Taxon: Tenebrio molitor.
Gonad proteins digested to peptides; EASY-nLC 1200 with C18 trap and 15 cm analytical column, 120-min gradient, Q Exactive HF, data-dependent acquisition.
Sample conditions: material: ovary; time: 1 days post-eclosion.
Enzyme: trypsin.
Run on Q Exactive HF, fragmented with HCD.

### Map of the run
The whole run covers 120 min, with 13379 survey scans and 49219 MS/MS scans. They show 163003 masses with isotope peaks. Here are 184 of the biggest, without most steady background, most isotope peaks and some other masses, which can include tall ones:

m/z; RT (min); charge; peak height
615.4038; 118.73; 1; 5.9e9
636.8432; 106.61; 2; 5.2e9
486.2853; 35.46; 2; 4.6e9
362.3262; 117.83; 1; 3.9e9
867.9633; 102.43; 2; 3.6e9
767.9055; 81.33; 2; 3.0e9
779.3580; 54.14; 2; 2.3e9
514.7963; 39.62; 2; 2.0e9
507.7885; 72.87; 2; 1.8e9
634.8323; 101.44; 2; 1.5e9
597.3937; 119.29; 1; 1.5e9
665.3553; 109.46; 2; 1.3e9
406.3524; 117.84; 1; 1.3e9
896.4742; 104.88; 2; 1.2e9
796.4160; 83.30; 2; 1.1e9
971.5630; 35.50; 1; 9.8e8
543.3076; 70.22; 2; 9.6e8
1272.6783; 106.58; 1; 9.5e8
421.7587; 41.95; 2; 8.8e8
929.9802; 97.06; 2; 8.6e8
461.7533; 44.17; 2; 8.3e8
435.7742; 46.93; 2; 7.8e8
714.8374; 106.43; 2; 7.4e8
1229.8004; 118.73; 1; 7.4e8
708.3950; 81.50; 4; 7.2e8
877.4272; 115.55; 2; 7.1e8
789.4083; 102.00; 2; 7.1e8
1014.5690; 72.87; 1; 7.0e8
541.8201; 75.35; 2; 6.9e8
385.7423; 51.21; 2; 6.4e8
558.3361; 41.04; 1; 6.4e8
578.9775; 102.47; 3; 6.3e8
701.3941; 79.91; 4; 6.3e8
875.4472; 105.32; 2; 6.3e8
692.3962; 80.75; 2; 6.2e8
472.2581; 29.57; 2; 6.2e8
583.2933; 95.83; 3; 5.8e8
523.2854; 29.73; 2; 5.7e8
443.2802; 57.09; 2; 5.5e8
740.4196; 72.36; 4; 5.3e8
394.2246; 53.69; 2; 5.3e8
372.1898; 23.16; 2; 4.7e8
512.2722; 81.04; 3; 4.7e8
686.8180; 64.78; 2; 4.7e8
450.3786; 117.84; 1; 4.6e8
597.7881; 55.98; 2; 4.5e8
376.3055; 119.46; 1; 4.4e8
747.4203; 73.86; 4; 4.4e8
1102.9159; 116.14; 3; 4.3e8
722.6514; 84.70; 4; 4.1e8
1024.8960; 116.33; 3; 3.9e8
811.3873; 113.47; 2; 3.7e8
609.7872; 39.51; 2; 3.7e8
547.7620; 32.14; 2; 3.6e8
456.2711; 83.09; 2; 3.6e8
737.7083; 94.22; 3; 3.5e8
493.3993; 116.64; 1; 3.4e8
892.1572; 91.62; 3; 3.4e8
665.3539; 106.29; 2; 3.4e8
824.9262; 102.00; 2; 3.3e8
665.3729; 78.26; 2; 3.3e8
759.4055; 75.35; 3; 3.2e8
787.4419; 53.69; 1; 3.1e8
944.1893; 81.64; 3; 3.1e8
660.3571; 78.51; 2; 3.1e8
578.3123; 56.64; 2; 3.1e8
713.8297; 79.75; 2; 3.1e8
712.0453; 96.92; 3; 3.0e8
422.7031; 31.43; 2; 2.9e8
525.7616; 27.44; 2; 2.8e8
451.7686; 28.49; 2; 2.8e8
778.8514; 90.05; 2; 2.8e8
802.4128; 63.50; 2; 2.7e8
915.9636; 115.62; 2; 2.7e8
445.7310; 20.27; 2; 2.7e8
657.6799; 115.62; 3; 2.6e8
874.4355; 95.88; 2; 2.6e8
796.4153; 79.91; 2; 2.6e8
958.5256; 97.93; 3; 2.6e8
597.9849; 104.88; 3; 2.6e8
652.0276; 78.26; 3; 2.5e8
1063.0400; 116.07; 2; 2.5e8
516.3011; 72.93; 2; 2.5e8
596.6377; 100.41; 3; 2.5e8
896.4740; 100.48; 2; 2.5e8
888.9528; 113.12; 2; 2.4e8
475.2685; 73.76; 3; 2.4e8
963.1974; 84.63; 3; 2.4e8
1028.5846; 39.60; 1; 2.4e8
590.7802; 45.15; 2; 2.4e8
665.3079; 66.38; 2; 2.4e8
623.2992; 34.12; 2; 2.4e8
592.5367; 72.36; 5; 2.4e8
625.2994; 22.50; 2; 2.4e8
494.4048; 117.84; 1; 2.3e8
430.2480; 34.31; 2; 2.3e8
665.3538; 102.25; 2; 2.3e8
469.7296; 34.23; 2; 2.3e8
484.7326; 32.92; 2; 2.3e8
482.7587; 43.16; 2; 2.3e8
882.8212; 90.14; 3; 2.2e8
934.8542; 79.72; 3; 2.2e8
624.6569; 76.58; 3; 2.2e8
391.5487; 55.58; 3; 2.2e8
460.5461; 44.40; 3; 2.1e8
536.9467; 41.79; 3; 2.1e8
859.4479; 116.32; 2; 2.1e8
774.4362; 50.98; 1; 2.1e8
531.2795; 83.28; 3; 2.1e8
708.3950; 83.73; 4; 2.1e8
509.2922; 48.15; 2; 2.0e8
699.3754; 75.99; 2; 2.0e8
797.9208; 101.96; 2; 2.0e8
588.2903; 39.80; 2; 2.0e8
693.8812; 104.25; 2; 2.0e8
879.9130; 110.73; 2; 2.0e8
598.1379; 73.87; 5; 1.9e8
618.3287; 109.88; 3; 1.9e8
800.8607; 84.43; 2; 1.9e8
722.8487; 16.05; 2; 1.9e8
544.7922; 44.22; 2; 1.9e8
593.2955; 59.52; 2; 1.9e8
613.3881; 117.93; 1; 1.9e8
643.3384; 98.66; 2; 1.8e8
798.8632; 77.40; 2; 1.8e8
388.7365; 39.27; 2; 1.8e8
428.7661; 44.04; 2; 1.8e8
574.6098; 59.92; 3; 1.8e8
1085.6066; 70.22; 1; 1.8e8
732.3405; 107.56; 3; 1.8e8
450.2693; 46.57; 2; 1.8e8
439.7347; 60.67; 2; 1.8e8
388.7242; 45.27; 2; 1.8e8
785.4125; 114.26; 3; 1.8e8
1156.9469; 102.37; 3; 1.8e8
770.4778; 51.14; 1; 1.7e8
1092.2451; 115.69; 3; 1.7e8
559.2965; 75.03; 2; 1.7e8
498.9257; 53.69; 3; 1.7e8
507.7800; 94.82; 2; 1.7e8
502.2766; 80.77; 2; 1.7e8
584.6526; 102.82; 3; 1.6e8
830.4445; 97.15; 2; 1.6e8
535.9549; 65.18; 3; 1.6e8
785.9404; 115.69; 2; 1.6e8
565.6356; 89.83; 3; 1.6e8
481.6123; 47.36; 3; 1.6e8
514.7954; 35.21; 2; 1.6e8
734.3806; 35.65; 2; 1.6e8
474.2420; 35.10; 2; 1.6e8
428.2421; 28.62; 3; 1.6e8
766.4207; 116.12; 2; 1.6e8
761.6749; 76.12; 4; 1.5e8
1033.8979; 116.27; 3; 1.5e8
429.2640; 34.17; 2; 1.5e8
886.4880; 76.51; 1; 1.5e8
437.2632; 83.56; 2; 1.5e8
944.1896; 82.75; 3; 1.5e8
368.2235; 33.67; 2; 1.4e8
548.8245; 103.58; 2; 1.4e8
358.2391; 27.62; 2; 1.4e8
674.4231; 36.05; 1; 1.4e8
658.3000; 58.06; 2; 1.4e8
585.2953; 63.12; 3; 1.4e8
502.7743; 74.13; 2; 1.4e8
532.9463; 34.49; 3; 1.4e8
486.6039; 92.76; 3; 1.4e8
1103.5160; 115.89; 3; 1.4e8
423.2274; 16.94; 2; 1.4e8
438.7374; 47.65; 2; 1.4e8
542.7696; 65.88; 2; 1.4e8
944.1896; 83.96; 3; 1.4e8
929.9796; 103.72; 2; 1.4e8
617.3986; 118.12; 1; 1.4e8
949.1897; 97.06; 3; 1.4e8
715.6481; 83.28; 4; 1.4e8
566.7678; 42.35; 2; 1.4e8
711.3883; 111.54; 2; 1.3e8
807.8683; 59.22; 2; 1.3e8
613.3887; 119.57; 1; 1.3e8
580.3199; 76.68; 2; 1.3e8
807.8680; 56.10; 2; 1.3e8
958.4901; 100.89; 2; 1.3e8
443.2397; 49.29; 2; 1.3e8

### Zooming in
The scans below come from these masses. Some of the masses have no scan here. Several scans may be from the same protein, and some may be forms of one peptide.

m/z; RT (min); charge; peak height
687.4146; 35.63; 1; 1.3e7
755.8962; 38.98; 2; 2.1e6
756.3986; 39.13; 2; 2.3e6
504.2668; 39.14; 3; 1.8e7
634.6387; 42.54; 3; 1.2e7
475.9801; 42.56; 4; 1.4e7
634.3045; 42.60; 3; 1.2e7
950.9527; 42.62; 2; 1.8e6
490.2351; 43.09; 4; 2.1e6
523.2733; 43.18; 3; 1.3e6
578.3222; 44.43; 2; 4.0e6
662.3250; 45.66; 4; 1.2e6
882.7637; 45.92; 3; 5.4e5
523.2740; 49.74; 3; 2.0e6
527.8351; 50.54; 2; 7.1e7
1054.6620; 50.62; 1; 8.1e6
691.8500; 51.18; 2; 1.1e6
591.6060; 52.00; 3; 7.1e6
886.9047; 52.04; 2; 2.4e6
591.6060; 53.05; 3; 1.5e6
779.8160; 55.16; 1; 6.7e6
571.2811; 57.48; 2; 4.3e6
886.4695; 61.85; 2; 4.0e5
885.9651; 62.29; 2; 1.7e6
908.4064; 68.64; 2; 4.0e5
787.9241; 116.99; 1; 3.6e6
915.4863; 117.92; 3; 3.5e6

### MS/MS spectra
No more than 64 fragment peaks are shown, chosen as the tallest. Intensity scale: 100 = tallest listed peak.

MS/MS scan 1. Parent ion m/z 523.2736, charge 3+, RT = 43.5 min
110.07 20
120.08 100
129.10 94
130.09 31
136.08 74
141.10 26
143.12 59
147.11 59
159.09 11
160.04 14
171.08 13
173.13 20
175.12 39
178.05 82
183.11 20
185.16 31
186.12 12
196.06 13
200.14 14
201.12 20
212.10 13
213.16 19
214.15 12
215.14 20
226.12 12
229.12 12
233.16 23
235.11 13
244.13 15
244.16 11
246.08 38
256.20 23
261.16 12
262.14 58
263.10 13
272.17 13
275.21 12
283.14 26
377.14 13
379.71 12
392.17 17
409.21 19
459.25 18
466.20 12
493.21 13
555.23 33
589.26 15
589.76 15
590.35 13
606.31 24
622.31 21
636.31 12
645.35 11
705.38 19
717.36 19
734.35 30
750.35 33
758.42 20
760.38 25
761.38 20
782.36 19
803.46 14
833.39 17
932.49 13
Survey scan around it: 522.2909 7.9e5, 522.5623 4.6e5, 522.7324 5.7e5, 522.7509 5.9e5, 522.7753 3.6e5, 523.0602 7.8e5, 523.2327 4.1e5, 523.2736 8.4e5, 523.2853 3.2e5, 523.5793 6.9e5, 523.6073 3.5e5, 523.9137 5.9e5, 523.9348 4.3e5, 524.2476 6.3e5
Ions assigned:
ion	m/z
y1	147.11
y2	275.21
y5	606.31
y6	705.38
b4	466.20
b6	636.31
b7	750.35
y1-H2O	129.10
y1-NH3	130.09
immonium H	110.07
Ranking:
1. (+57.02)-HVGDLGNIVSEDKK	speculative, 30%
2. H(+57.02)VGDLGNIVSEDKK	speculative, 5%
Localization is not certain.

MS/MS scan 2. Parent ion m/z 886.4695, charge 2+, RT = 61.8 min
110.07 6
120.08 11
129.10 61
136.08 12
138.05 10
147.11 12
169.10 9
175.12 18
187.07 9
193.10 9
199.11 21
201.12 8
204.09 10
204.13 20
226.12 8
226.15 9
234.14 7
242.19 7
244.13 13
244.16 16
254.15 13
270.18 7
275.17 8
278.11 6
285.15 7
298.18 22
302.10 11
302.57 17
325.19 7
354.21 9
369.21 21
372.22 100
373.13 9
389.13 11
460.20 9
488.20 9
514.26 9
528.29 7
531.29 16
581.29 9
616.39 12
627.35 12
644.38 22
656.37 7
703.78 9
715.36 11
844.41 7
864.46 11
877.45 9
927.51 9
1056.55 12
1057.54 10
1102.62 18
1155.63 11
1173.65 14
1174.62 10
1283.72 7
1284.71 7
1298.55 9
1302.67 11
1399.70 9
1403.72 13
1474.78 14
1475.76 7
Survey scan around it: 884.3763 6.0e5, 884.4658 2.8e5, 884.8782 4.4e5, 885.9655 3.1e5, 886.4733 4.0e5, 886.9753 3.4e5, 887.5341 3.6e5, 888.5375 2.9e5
Ions assigned:
ion	m/z
y1	147.11
y2	204.13
y3	275.17
y4	372.22
y7	656.37
y10	927.51
y11	1056.55
y12	1155.63
y13	1283.72
b4	389.13
b5	488.20
b7	715.36
b8	844.41
b14	1399.70
y1-H2O	129.10
y4-H2O	354.21
a5	460.20
precursor-NH3^2	877.45
int PAG	226.12
int ING	285.15
y13 M+1	1284.71
Ranking:
1. TDDGVKVEGTINGLPAGK with an M+1 precursor	firm, 99%

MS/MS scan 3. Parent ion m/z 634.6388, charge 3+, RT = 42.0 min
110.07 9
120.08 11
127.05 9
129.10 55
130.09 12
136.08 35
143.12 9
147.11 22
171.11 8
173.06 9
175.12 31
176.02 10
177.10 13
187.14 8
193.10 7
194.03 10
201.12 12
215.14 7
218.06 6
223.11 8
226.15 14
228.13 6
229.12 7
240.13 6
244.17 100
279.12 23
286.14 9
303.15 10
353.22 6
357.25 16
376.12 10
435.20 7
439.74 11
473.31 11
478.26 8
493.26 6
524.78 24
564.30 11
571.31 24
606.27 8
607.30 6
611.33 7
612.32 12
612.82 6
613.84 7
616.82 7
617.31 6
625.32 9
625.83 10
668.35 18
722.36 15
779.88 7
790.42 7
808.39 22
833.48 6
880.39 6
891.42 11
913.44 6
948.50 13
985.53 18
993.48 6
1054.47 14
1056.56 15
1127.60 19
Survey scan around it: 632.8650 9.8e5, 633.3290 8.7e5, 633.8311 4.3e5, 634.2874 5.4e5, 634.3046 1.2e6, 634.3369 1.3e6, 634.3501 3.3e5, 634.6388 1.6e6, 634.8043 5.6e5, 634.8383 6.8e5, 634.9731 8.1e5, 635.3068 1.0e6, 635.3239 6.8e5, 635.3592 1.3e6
Ions assigned:
ion	m/z
y1	147.11
y4	473.31
y9	985.53
y9^2	493.26
y10	1056.56
y11	1127.60
y11^2	564.30
y12^2	613.84
y14^2	722.36
y15^2	779.88
y16^2	808.39
b2	173.06
b3	286.14
y1-H2O	129.10
y1-NH3	130.09
y18-H2O^2	913.44
immonium H	110.07
immonium F	120.08
Ranking:
1. GDLGDGC(+57.02)VAAGGHFNPTKK with an M+1 precursor	firm, 99%

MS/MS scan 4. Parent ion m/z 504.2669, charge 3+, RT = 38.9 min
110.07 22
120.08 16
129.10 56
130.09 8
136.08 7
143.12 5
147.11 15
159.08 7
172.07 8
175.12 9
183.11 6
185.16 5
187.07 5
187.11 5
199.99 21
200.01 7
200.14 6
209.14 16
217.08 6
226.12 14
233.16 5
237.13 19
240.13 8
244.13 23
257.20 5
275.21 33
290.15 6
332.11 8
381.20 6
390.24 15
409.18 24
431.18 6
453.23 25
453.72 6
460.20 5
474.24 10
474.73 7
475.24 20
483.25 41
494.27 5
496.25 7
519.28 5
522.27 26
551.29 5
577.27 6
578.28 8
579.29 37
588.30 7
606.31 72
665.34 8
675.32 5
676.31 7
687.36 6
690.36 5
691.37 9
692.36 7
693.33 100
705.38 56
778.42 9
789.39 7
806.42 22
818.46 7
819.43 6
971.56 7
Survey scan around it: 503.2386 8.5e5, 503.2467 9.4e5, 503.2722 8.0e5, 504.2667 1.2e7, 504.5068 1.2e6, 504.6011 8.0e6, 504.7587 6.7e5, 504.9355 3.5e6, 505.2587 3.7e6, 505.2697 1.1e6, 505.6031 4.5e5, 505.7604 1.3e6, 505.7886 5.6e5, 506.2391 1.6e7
Ions assigned:
ion	m/z
y1	147.11
y2	275.21
y3	390.24
y4	519.28
y5	606.31
y6	705.38
y7	818.46
y13^2	687.36
b2	237.13
b4	409.18
b5	522.27
b6	579.29
b6^2	290.15
b7	693.33
b8	806.42
y1-H2O	129.10
y1-NH3	130.09
y2-H2O	257.20
y3-NH3^2	187.11
y5-H2O	588.30
b7-H2O	675.32
b7-NH3	676.31
b8-NH3	789.39
a2	209.14
a5	494.27
a6	551.29
a7	665.34
a8	778.42
int GN	172.07
int SE	217.08
int DK	244.13
int SED	332.11
int VSED	431.18
int SEDK	460.20
immonium H	110.07
Ranking:
1. HVGDLGNIVSEDKK	firm, 99%

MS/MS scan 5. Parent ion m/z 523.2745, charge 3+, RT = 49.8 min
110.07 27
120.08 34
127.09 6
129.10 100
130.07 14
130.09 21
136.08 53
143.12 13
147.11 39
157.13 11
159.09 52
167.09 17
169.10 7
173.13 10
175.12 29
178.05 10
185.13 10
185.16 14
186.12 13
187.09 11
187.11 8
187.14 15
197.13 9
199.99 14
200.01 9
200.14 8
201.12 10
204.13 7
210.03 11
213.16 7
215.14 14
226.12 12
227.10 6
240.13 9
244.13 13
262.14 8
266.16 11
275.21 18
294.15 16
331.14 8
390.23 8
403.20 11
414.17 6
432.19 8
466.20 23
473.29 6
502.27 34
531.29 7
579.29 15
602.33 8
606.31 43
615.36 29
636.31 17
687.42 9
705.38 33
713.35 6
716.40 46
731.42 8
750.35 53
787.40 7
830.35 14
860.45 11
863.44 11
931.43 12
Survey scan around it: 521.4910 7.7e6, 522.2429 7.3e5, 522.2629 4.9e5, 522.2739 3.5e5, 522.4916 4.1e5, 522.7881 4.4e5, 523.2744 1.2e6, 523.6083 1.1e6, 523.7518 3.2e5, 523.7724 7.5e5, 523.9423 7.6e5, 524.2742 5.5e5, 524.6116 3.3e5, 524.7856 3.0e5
Ions assigned:
ion	m/z
y1	147.11
y2	275.21
y3	390.23
y5	606.31
y6	705.38
b2	294.15
b4	466.20
b5	579.29
b6	636.31
b7	750.35
b8	863.44
y1-H2O	129.10
y1-NH3	130.09
y3-NH3^2	187.11
a1	167.09
a2	266.16
immonium H	110.07
Ranking:
1. H(+57.02)VGDLGNIVSEDKK	tentative, 40%
2. (+57.02)-HVGDLGNIVSEDKK	speculative, 30%
Localization is not certain.

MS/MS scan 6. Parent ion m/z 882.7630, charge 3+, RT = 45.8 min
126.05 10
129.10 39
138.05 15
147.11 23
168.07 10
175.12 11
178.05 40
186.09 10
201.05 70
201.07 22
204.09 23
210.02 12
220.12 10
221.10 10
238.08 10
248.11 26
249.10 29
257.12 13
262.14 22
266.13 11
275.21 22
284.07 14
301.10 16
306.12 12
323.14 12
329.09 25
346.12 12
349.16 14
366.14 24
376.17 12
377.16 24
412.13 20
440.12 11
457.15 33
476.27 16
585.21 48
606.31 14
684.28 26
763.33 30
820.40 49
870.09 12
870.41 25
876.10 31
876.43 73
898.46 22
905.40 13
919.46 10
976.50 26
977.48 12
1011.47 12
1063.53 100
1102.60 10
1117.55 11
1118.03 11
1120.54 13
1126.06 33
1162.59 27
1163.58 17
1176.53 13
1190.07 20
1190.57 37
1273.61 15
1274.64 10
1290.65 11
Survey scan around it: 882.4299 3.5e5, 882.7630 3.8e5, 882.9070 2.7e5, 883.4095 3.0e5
Ions assigned:
ion	m/z
y1	147.11
y2	275.21
y5	606.31
y10	1102.60
y12	1274.64
y16^2	898.46
y20^2	1126.06
y22^2	1190.07
b2	266.13
b3	323.14
y1-H2O	129.10
y20-NH3^2	1117.55
b2-H2O	248.11
b2-NH3	249.10
b3-NH3	306.12
b4-H2O	376.17
b4-NH3	377.16
b14-NH3^2	763.33
b17-NH3^2	905.40
b19-NH3^2	1011.47
b22-H2O^2	1176.53
precursor-H2O^3	876.10
precursor-NH3^3	876.43
y22^2 M+1	1190.57
Ranking:
1. QHGAPQDDERHVGDLGNIVSEDKK with an M+2 precursor	good, 90%

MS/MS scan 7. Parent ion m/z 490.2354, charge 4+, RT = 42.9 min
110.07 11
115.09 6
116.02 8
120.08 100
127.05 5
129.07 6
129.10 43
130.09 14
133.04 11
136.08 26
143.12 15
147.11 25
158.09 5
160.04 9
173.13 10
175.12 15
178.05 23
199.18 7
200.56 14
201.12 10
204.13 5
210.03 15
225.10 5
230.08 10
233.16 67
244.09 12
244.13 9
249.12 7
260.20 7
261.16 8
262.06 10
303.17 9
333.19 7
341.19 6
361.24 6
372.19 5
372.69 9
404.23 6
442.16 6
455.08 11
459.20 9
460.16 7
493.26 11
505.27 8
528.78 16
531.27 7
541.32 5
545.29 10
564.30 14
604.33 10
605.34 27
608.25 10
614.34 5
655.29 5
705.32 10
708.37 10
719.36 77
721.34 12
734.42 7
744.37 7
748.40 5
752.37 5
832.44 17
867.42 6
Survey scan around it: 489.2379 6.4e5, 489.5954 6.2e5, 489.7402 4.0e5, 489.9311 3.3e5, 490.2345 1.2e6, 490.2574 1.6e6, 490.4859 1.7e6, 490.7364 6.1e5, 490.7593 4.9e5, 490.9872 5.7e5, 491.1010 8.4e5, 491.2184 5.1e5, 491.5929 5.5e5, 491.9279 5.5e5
Ions assigned:
ion	m/z
y1	147.11
y6	734.42
y9^2	493.26
y10^2	528.78
y11^2	564.30
b2	230.08
y1-H2O	129.10
y1-NH3	130.09
immonium H	110.07
immonium F	120.08
immonium C(cam)	133.04
Ranking:
1. (+57.02)-GDLGDGC(+57.02)VAAGGHFNPTKK	speculative, 35%

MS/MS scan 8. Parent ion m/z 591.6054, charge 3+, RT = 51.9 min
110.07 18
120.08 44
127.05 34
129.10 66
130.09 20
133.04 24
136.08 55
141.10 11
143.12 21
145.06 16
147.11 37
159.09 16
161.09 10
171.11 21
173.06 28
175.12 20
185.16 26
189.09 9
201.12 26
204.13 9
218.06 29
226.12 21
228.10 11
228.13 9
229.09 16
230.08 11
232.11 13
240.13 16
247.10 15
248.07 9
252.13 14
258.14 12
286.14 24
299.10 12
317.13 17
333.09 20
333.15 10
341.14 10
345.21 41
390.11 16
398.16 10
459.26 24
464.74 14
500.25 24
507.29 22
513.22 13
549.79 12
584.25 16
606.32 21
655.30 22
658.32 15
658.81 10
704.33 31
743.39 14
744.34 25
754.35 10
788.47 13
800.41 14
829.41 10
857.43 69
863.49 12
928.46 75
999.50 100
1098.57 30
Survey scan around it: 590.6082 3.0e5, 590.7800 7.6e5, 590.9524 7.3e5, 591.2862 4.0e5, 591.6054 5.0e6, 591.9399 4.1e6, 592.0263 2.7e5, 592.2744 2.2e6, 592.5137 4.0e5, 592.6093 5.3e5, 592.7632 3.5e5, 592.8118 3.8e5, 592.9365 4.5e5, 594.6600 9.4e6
Ions assigned:
ion	m/z
y1	147.11
y3	345.21
y4	459.26
y5	606.32
y6	743.39
y7	800.41
y8	857.43
y9	928.46
y9^2	464.74
y10	999.50
y10^2	500.25
y11	1098.57
y11^2	549.79
y13^2	658.32
y15^2	744.34
b2	173.06
b3	286.14
y1-H2O	129.10
y1-NH3	130.09
a2	145.06
a3	258.14
int LG-CO	143.12
int LG	171.11
int GC(+57.02)	218.06
int GDG	230.08
int GC(+57.02)V	317.13
int DGC(+57.02)	333.09
int GDGC(+57.02)	390.11
immonium H	110.07
immonium F	120.08
immonium C(cam)	133.04
Ranking:
1. GDLGDGC(+57.02)VAAGGHFNPTK	firm, 99%

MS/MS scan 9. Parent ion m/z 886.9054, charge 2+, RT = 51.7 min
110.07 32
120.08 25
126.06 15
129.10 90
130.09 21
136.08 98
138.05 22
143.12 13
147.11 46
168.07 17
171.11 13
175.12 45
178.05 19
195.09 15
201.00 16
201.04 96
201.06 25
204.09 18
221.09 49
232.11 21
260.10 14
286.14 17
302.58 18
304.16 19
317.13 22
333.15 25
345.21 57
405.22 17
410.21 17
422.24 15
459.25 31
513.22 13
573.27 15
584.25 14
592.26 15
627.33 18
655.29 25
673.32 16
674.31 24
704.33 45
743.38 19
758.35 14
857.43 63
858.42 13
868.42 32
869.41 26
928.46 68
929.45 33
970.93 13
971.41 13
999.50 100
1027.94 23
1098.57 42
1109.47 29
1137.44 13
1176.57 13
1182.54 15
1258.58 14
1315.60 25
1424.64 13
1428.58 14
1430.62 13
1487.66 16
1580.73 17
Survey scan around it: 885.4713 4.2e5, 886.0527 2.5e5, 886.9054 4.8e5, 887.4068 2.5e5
Same neutral mass as scan 8, at another charge and at about the same time. Recurring here: that scan's y1, y3, y4, y6, y8, y9, y10 and y11.
Ions assigned:
ion	m/z
y1	147.11
y3	345.21
y4	459.25
y6	743.38
y8	857.43
y9	928.46
y10	999.50
y11	1098.57
y12	1258.58
y13	1315.60
y14	1430.62
y15	1487.66
b3	286.14
b13^2	584.25
b15	1428.58
y1-H2O	129.10
y1-NH3	130.09
int GC(+57.02)V	317.13
immonium H	110.07
immonium F	120.08
Ranking:
1. GDLGDGC(+57.02)VAAGGHFNPTK	firm, 99%

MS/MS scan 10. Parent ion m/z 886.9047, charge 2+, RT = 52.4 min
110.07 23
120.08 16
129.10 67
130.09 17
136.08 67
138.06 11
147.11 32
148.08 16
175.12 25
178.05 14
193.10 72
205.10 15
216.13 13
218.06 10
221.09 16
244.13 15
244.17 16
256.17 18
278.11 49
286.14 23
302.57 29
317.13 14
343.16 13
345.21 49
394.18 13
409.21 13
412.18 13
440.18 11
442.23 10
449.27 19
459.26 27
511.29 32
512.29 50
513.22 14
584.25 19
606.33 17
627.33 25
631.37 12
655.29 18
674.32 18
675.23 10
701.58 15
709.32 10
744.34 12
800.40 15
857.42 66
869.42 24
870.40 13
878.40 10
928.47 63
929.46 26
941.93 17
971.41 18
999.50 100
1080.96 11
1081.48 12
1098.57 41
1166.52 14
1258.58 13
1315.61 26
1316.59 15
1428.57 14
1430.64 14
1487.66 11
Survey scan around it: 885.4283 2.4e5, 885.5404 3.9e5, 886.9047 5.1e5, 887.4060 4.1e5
Same neutral mass as scan 8, in a different charge state. Shared peaks include scan 8's y4, y5, y7, y8, y9, y10, y11 and y15^2.
Ions assigned:
ion	m/z
y1	147.11
y3	345.21
y4	459.26
y5	606.33
y7	800.40
y8	857.42
y9	928.47
y10	999.50
y11	1098.57
y12	1258.58
y13	1315.61
y14	1430.64
y15	1487.66
y15^2	744.34
b3	286.14
b4	343.16
b7	675.23
b13^2	584.25
b15	1428.57
y1-H2O	129.10
y1-NH3	130.09
y4-NH3	442.23
b5-H2O	440.18
precursor-NH3^2	878.40
int GC(+57.02)	218.06
int GC(+57.02)V	317.13
immonium H	110.07
immonium F	120.08
Ranking:
1. GDLGDGC(+57.02)VAAGGHFNPTK	firm, 99%

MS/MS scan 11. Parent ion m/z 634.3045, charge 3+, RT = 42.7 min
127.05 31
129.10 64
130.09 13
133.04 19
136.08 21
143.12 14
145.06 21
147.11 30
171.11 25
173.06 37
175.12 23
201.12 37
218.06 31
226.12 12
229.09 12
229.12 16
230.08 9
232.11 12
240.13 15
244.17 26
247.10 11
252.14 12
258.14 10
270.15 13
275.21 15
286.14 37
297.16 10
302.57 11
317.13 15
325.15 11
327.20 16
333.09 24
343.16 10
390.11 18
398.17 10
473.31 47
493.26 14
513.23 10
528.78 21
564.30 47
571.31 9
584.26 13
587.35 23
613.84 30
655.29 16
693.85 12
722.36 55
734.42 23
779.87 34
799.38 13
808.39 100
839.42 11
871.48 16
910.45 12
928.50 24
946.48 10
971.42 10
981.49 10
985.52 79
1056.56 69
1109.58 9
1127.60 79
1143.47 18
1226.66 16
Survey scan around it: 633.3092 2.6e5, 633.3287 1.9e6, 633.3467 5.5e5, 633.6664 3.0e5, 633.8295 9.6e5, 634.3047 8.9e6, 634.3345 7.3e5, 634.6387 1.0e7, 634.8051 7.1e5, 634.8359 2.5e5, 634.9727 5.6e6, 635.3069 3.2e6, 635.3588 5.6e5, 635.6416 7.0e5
Compared with scan 9, this peptide measures about 128.10 Da heavier. Recurring here: scan 9's b3 and y1. Shifted by that mass: that scan's y3 to 473.31 (y4 here), y4 to 587.35 (y5 here), y6 to 871.48 (y7 here), y8 to 985.52 (y9 here), y9 to 1056.56 (y10 here).
Ions assigned:
ion	m/z
y1	147.11
y2	275.21
y4	473.31
y5	587.35
y6	734.42
y7	871.48
y8	928.50
y9	985.52
y9^2	493.26
y10	1056.56
y10^2	528.78
y11	1127.60
y11^2	564.30
y12	1226.66
y12^2	613.84
y13^2	693.85
y14^2	722.36
y15^2	779.87
y16^2	808.39
b2	173.06
b3	286.14
b4	343.16
y1-H2O	129.10
y1-NH3	130.09
y11-H2O	1109.58
y16-H2O^2	799.38
b4-H2O	325.15
a2	145.06
a3	258.14
int LG-CO	143.12
int LG	171.11
int DL-CO	201.12
int GC(+57.02)	218.06
int DL	229.12
int GDG	230.08
int GC(+57.02)V	317.13
int PTK	327.20
int DGC(+57.02)	333.09
int GDGC(+57.02)	390.11
immonium C(cam)	133.04
Ranking:
1. GDLGDGC(+57.02)VAAGGHFNPTKK	firm, 99%

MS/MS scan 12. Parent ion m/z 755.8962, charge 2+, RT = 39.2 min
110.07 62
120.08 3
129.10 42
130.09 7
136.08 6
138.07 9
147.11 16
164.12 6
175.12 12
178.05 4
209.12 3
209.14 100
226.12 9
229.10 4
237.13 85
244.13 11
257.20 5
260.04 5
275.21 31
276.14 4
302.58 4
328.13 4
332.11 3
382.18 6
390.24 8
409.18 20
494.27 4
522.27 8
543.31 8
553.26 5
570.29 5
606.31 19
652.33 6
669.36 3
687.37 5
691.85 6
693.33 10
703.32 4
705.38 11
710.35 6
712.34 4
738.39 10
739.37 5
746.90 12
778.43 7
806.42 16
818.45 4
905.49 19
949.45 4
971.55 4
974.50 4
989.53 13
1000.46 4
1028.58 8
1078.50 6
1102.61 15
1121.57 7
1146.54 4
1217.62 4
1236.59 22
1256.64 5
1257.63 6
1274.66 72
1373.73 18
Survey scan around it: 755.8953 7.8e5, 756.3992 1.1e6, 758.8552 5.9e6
Same neutral mass as scan 4, in a different charge state and at about the same time. Recurring here: that scan's b8, y1, y2, y3, y5, y6, y7 and y13^2.
Ions assigned:
ion	m/z
y1	147.11
y2	275.21
y3	390.24
y5	606.31
y6	705.38
y7	818.45
y9	989.53
y10	1102.61
y12	1274.66
y13	1373.73
y13^2	687.37
b2	237.13
b4	409.18
b5	522.27
b7	693.33
b8	806.42
b9	905.49
b11	1121.57
b12	1236.59
y1-H2O	129.10
y1-NH3	130.09
y2-H2O	257.20
y12-H2O	1256.64
y12-NH3	1257.63
b3-H2O	276.14
b10-H2O	974.50
a2	209.14
a5	494.27
a8	778.43
precursor-H2O^2	746.90
int DK	244.13
int SED	332.11
immonium H	110.07
Ranking:
1. HVGDLGNIVSEDKK	firm, 99%

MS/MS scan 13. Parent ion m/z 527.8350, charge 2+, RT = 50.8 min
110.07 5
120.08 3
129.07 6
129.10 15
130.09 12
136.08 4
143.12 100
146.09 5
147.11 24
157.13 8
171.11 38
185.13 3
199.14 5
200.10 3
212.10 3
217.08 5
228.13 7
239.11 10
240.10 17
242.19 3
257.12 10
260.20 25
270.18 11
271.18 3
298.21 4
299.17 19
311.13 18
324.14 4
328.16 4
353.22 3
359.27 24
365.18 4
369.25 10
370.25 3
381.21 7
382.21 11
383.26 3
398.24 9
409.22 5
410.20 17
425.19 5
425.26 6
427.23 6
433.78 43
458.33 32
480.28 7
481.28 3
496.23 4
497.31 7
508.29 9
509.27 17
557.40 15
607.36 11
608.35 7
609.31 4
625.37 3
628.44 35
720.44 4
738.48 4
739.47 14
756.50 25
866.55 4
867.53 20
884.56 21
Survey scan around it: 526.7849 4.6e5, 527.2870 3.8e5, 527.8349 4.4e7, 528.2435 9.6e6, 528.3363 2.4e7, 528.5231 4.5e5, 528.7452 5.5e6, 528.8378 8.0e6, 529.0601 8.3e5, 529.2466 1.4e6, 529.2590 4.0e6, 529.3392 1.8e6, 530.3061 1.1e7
Ions assigned:
ion	m/z
y1	147.11
y2	260.20
y3	359.27
y4	458.33
y5	557.40
y6	628.44
y7	756.50
y8	884.56
b2	171.11
b3	299.17
b4	427.23
y1-H2O	129.10
y1-NH3	130.09
y2-H2O	242.19
y7-NH3	739.47
y8-NH3	867.53
b4-H2O	409.22
b4-NH3	410.20
a2	143.12
a3	271.18
int VV	199.14
int QA	200.10
int VQ	228.13
int QQ	257.12
int AVV	270.18
int VVV	298.21
int QQA	328.16
int AVVV	369.25
int QAVV	398.24
Ranking:
1. AVQQAVVVLK	firm, 99%

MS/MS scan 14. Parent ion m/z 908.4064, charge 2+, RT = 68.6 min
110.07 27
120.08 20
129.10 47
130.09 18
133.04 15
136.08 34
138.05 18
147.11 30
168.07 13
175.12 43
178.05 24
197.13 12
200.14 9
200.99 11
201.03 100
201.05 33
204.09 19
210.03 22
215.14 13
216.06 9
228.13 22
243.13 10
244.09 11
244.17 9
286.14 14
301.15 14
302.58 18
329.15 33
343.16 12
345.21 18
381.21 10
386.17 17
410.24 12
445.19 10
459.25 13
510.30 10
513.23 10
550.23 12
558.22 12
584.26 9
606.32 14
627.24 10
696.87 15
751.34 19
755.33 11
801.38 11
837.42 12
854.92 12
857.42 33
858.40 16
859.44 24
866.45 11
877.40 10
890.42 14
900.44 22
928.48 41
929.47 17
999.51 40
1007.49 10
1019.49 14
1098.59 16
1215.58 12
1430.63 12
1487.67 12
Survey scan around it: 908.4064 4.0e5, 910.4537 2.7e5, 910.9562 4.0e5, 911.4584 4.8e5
Compared with scan 9, this peptide measures about 43.00 Da heavier. The peaks in common include that scan's y3, y4, y8, y9, y10, y11, y14 and y15. Shifted by that mass: that scan's b3 to 329.15.
Ions assigned:
ion	m/z
y1	147.11
y3	345.21
y4	459.25
y5	606.32
y8	857.42
y9	928.48
y10	999.51
y11	1098.59
y14	1430.63
y15	1487.67
y17^2	858.40
b2	216.06
b3	329.15
b4	386.17
b6	558.22
y1-H2O	129.10
y1-NH3	130.09
a3	301.15
int DLG	286.14
int LGDG	343.16
immonium H	110.07
immonium F	120.08
immonium C(cam)	133.04
Ranking:
1. (+43.01)-GDLGDGC(+57.02)VAAGGHFNPTK	good, 90%

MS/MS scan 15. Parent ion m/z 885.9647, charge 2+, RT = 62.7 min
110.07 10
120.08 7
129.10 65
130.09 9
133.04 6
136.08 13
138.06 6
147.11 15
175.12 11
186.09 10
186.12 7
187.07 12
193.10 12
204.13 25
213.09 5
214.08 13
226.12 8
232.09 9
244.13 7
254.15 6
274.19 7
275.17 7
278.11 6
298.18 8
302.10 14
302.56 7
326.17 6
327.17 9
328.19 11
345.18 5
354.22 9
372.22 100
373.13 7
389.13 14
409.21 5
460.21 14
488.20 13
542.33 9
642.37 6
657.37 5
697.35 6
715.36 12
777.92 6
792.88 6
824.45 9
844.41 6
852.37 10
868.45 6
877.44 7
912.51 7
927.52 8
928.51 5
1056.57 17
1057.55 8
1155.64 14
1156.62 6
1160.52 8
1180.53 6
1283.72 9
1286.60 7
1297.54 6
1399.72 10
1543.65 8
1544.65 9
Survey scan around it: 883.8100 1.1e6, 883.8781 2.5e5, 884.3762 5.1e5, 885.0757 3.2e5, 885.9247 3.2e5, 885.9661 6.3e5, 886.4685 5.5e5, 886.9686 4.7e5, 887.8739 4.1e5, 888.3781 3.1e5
Ions assigned:
ion	m/z
y1	147.11
y2	204.13
y3	275.17
y4	372.22
y6	542.33
y10	927.52
y11	1056.57
y12	1155.64
y13^2	642.37
y16^2	777.92
b4	389.13
b5	488.20
b7	715.36
b8	844.41
b14	1399.72
y1-H2O	129.10
y1-NH3	130.09
y2-H2O	186.12
y4-H2O	354.22
b7-H2O	697.35
a5	460.21
int EG	187.07
int PAG	226.12
Ranking:
1. TDDGVKVEGTINGLPAGK	firm, 99%

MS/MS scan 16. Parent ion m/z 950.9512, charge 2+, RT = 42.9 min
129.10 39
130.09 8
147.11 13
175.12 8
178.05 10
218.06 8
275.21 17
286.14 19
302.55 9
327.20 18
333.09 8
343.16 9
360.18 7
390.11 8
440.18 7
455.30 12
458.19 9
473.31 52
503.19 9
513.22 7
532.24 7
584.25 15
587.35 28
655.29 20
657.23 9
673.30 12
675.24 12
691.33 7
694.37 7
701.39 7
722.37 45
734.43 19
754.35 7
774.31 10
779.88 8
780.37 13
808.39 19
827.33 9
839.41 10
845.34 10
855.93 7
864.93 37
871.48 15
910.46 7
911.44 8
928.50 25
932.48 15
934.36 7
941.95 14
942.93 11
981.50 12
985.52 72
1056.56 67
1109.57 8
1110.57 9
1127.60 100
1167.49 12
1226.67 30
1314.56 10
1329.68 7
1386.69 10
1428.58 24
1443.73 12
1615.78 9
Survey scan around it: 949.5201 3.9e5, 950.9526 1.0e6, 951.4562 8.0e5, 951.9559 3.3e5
The same neutral mass as scan 11, in a different charge state and at about the same time. The peaks in common include that scan's y8, y9, y10, y11, y12, y14^2, y15^2 and y16^2.
Ions assigned:
ion	m/z
y1	147.11
y2	275.21
y4	473.31
y5	587.35
y6	734.43
y7	871.48
y8	928.50
y9	985.52
y10	1056.56
y11	1127.60
y12	1226.67
y13	1386.69
y14	1443.73
y14^2	722.37
y15^2	779.88
y16	1615.78
y16^2	808.39
y17^2	864.93
b3	286.14
b4	343.16
b5	458.19
b7	675.24
b8	774.31
b9	845.34
b13	1167.49
b13^2	584.25
b14	1314.56
b15	1428.58
y1-H2O	129.10
y1-NH3	130.09
y4-H2O	455.30
y11-NH3	1110.57
y17-H2O^2	855.93
b5-H2O	440.18
b7-H2O	657.23
b9-H2O	827.33
precursor-H2O^2	941.95
int GC(+57.02)	218.06
int PTK	327.20
int DGC(+57.02)	333.09
int GDGC(+57.02)	390.11
Ranking:
1. GDLGDGC(+57.02)VAAGGHFNPTKK	firm, 99%

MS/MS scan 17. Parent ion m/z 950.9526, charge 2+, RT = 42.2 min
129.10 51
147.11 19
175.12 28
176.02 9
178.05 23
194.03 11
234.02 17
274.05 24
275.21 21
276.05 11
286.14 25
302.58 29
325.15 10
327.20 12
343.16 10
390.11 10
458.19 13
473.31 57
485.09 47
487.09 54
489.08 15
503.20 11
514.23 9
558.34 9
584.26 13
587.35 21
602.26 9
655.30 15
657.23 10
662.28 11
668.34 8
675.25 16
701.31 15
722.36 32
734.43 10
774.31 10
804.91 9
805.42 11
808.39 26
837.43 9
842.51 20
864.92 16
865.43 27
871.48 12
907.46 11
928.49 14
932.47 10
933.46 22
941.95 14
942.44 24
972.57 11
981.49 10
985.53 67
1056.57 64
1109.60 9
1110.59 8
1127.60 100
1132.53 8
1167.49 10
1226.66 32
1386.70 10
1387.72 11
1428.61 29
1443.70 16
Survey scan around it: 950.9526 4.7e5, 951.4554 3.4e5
The same neutral mass as scan 11, at another charge. Shared peaks include scan 11's y7, y8, y9, y10, y11, y12, y14^2 and y16^2.
Ions assigned:
ion	m/z
y1	147.11
y2	275.21
y4	473.31
y5	587.35
y6	734.43
y7	871.48
y8	928.49
y9	985.53
y10	1056.57
y11	1127.60
y12	1226.66
y13	1386.70
y14	1443.70
y14^2	722.36
y16^2	808.39
y17^2	864.92
b3	286.14
b4	343.16
b5	458.19
b7	675.25
b8	774.31
b13	1167.49
b13^2	584.26
b15	1428.61
y1-H2O	129.10
y11-H2O	1109.60
y11-NH3	1110.59
b4-H2O	325.15
b7-H2O	657.23
precursor-H2O^2	941.95
precursor-NH3^2	942.44
int PTK	327.20
int GDGC(+57.02)	390.11
y17^2 M+1	865.43
y13 M+1	1387.72
Ranking:
1. GDLGDGC(+57.02)VAAGGHFNPTKK	firm, 99%

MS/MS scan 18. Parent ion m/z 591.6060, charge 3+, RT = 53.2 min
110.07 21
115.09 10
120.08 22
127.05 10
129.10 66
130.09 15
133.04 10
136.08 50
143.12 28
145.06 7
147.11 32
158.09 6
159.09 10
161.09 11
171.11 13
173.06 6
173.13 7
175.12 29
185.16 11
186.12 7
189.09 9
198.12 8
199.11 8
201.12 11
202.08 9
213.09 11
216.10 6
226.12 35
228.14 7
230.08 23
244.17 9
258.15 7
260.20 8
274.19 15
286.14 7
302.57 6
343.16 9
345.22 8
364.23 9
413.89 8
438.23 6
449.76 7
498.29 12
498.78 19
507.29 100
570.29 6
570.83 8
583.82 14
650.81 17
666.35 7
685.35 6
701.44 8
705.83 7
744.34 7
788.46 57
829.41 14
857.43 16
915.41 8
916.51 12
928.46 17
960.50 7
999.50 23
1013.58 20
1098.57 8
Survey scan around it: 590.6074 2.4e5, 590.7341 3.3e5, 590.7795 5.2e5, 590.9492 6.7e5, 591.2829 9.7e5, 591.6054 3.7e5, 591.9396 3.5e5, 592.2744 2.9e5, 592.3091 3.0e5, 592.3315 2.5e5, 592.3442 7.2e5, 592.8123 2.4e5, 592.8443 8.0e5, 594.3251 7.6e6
Same neutral mass as scan 9, in a different charge state. Recurring here: scan 9's b3, y1, y3, y8, y9, y10 and y11.
Ions assigned:
ion	m/z
y1	147.11
y3	345.22
y8	857.43
y9	928.46
y10	999.50
y11	1098.57
y15^2	744.34
b2	173.06
b3	286.14
b4	343.16
y1-H2O	129.10
y1-NH3	130.09
a2	145.06
a3	258.15
int GDG	230.08
immonium H	110.07
immonium F	120.08
immonium C(cam)	133.04
Ranking:
1. GDLGDGC(+57.02)VAAGGHFNPTK	firm, 99%

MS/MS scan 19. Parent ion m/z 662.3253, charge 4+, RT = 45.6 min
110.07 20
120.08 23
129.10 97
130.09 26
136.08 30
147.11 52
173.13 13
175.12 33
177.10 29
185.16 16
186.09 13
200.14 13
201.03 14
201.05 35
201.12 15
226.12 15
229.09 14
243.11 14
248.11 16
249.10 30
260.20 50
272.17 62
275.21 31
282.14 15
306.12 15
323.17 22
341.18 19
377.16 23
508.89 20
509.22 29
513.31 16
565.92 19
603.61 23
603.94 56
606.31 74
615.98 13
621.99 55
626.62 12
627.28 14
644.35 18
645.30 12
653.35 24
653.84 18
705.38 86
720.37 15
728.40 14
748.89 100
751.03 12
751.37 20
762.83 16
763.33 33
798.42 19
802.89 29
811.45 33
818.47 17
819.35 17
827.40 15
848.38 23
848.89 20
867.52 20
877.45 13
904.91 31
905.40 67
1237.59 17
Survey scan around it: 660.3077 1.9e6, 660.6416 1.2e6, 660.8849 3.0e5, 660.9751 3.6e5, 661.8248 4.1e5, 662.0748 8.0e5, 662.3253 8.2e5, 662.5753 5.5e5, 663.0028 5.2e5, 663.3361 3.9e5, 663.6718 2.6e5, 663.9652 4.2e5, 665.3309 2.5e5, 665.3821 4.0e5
Ions assigned:
ion	m/z
y1	147.11
y2	275.21
y5	606.31
y6	705.38
y7	818.47
y20^3	751.03
y1-H2O	129.10
y1-NH3	130.09
b2-H2O	248.11
b2-NH3	249.10
b3-NH3	306.12
b4-NH3	377.16
b11-H2O^2	627.28
b14-H2O^2	762.83
b14-NH3^2	763.33
b16-NH3^2	848.38
b17-H2O^2	904.91
b17-NH3^2	905.40
int GAP	226.12
immonium H	110.07
y20^3 M+1	751.37
Ranking:
1. QHGAPQDDERHVGDLGNIVSEDKK with an M+2 precursor	good, 90%

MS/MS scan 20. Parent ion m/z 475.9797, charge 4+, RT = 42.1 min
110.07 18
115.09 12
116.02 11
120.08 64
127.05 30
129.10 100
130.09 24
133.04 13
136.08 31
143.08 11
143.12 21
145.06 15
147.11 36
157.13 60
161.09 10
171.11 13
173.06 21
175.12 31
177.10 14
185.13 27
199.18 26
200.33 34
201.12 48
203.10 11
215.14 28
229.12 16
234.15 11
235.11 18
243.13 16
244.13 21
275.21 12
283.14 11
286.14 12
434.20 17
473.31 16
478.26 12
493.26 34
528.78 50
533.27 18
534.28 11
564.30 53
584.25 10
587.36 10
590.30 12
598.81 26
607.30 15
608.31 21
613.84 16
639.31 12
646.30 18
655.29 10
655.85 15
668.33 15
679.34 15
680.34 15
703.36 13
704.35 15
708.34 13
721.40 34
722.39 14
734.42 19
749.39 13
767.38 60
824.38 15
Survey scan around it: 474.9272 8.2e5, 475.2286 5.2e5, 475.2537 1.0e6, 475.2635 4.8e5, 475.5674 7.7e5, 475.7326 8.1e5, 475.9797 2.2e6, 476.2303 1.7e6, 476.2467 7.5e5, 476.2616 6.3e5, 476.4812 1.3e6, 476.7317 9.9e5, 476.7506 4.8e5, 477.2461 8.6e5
Same neutral mass as scan 17, in a different charge state and at about the same time. The peaks in common include scan 17's b3, b13^2, y1, y2, y4, y5 and y6.
Ions assigned:
ion	m/z
y1	147.11
y2	275.21
y4	473.31
y5	587.36
y6	734.42
y9^2	493.26
y10^2	528.78
y11^2	564.30
y12^2	613.84
b2	173.06
b3	286.14
b13^2	584.25
y1-H2O	129.10
y1-NH3	130.09
a2	145.06
immonium H	110.07
immonium F	120.08
immonium C(cam)	133.04
Ranking:
1. GDLGDGC(+57.02)VAAGGHFNPTKK	firm, 99%

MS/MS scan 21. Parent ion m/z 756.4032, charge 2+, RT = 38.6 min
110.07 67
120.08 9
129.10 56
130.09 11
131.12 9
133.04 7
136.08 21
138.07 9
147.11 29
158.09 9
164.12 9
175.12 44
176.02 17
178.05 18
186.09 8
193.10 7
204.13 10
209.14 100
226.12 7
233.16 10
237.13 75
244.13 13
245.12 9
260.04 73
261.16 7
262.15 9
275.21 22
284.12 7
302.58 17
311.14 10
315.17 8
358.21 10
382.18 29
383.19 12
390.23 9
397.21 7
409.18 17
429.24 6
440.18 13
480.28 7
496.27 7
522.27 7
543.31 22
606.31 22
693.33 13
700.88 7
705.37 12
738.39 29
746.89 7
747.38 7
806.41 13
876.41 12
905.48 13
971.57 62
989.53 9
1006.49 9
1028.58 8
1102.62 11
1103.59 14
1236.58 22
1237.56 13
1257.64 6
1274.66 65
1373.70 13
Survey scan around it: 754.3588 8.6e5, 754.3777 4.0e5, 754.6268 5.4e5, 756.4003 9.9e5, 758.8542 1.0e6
Ions assigned:
ion	m/z
y1	147.11
y2	275.21
y3	390.23
y5	606.31
y6	705.37
y9	989.53
y10	1102.62
y12	1274.66
y13	1373.70
b2	237.13
b4	409.18
b5	522.27
b7	693.33
b8	806.41
b9	905.48
b12	1236.58
y1-H2O	129.10
y1-NH3	130.09
y12-NH3	1257.64
a2	209.14
precursor-H2O^2	746.89
precursor-NH3^2	747.38
int DK	244.13
immonium H	110.07
Ranking:
1. HVGDLGNIVSEDKK with an M+1 precursor	good, 90%

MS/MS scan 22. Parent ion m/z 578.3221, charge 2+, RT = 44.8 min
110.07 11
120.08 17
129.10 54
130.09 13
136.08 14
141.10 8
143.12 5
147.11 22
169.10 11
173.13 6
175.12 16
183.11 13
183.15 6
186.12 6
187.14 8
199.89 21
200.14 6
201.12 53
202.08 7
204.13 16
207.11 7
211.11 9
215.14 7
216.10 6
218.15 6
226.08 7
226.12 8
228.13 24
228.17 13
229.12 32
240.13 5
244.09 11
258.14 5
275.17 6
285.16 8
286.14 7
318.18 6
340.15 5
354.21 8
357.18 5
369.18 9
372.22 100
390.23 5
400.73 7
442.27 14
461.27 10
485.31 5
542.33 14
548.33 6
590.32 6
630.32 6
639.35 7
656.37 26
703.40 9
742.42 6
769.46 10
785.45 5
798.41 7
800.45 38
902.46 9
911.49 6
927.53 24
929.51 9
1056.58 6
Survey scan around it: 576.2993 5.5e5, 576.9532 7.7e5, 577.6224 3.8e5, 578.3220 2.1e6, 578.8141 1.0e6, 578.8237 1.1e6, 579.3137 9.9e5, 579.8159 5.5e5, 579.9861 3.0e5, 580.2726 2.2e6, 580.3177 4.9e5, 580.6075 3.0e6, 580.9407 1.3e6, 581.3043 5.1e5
Compared with scan 15, the neutral mass is about 615.29 Da lighter. Recurring here: scan 15's y1, y2, y3, y4, y6 and y10. Moved by the same mass: that scan's b8 to 229.12 (b2 here).
Ions assigned:
ion	m/z
y1	147.11
y2	204.13
y3	275.17
y4	372.22
y5	485.31
y6	542.33
y7	656.37
y8	769.46
y10	927.53
b2	229.12
b3	286.14
y1-H2O	129.10
y1-NH3	130.09
y2-H2O	186.12
y4-H2O	354.21
y7-NH3	639.35
b2-H2O	211.11
b4-H2O	369.18
a2	201.12
a3	258.14
int PA-CO	141.10
int PA	169.10
int TI-CO	187.14
int IN-CO	200.14
int TI	215.14
int PAG	226.12
int IN	228.13
int ING	285.16
Ranking:
1. VEGTINGLPAGK	firm, 99%

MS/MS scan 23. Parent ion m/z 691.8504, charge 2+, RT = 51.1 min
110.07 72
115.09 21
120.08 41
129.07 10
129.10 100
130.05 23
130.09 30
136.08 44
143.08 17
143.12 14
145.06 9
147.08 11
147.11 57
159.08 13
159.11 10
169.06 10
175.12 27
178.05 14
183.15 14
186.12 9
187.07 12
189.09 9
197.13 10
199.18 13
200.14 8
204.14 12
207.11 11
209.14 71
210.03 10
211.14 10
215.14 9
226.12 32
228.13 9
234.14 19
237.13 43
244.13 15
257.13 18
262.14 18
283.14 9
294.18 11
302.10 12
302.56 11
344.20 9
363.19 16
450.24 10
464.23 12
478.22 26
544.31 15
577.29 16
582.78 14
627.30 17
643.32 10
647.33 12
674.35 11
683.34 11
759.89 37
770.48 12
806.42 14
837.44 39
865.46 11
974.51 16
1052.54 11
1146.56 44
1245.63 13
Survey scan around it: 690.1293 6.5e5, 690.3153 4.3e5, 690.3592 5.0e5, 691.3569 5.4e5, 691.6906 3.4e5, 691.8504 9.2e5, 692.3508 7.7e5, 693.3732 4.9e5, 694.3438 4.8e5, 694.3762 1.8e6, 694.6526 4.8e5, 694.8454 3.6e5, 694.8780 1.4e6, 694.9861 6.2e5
Compared with scan 12, the neutral mass is about 128.09 Da lighter. Recurring here: that scan's b2, b8 and y1. Shifted by that mass: scan 12's y3 to 262.14 (y2 here), y5 to 478.22 (y4 here), y6 to 577.29 (y5 here), y10 to 974.51 (y9 here), y12 to 1146.56 (y11 here).
Ions assigned:
ion	m/z
y1	147.11
y2	262.14
y4	478.22
y5	577.29
y9	974.51
y11	1146.56
y12	1245.63
b2	237.13
b8	806.42
y1-H2O	129.10
y1-NH3	130.09
y2-H2O	244.13
a2	209.14
precursor-NH3^2	683.34
immonium H	110.07
Ranking:
1. HVGDLGNIVSEDK	firm, 99%

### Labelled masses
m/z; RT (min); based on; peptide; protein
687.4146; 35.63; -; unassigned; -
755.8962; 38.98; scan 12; HVGDLGNIVSEDKK; superoxide dismutase (A0A8J6L7V8)
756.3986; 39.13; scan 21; HVGDLGNIVSEDKK with an M+1 precursor; superoxide dismutase (A0A8J6L7V8)
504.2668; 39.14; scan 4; HVGDLGNIVSEDKK; superoxide dismutase (A0A8J6L7V8)
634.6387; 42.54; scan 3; GDLGDGC(+57.02)VAAGGHFNPTKK with an M+1 precursor; superoxide dismutase (A0A8J6L7V8)
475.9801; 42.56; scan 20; GDLGDGC(+57.02)VAAGGHFNPTKK; superoxide dismutase (A0A8J6L7V8)
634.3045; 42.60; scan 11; GDLGDGC(+57.02)VAAGGHFNPTKK; superoxide dismutase (A0A8J6L7V8)
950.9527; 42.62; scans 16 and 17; GDLGDGC(+57.02)VAAGGHFNPTKK; superoxide dismutase (A0A8J6L7V8)
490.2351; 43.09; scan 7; (+57.02)-GDLGDGC(+57.02)VAAGGHFNPTKK (only a guess); superoxide dismutase (A0A8J6L7V8), if the peptide is right
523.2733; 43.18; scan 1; (+57.02)-HVGDLGNIVSEDKK (only a guess); superoxide dismutase (A0A8J6L7V8), if the peptide is right
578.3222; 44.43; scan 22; VEGTINGLPAGK; superoxide dismutase (A0A8J6L7V8)
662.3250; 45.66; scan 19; QHGAPQDDERHVGDLGNIVSEDKK with an M+2 precursor; superoxide dismutase (A0A8J6L7V8)
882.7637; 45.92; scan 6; QHGAPQDDERHVGDLGNIVSEDKK with an M+2 precursor; superoxide dismutase (A0A8J6L7V8)
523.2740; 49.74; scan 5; H(+57.02)VGDLGNIVSEDKK (only a guess); superoxide dismutase (A0A8J6L7V8), if the peptide is right
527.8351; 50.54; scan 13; AVQQAVVVLK; superoxide dismutase (A0A8J6L7V8)
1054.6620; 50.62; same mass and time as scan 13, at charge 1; AVQQAVVVLK; superoxide dismutase (A0A8J6L7V8)
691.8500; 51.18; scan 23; HVGDLGNIVSEDK; superoxide dismutase (A0A8J6L7V8)
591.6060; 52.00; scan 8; GDLGDGC(+57.02)VAAGGHFNPTK; superoxide dismutase (A0A8J6L7V8)
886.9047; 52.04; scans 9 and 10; GDLGDGC(+57.02)VAAGGHFNPTK; superoxide dismutase (A0A8J6L7V8)
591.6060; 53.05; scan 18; GDLGDGC(+57.02)VAAGGHFNPTK; superoxide dismutase (A0A8J6L7V8)
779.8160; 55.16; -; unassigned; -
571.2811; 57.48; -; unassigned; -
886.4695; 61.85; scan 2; TDDGVKVEGTINGLPAGK with an M+1 precursor; superoxide dismutase (A0A8J6L7V8)
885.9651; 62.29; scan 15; TDDGVKVEGTINGLPAGK; superoxide dismutase (A0A8J6L7V8)
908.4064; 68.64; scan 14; (+43.01)-GDLGDGC(+57.02)VAAGGHFNPTK; superoxide dismutase (A0A8J6L7V8)
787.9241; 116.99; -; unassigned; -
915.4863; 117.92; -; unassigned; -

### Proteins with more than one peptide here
- Scans 2, 3, 4, 6, 8, 9, 10, 11, 12, 13, 14, 15, 16, 17, 18, 19, 20, 21, 22 and 23: 8 peptides of superoxide dismutase (GEV33_011676, A0A8J6L7V8). These scans cover residues 17-26, 39-56 and 65-107 of its 486 residues. Scans 1, 5 and 7 may belong here too.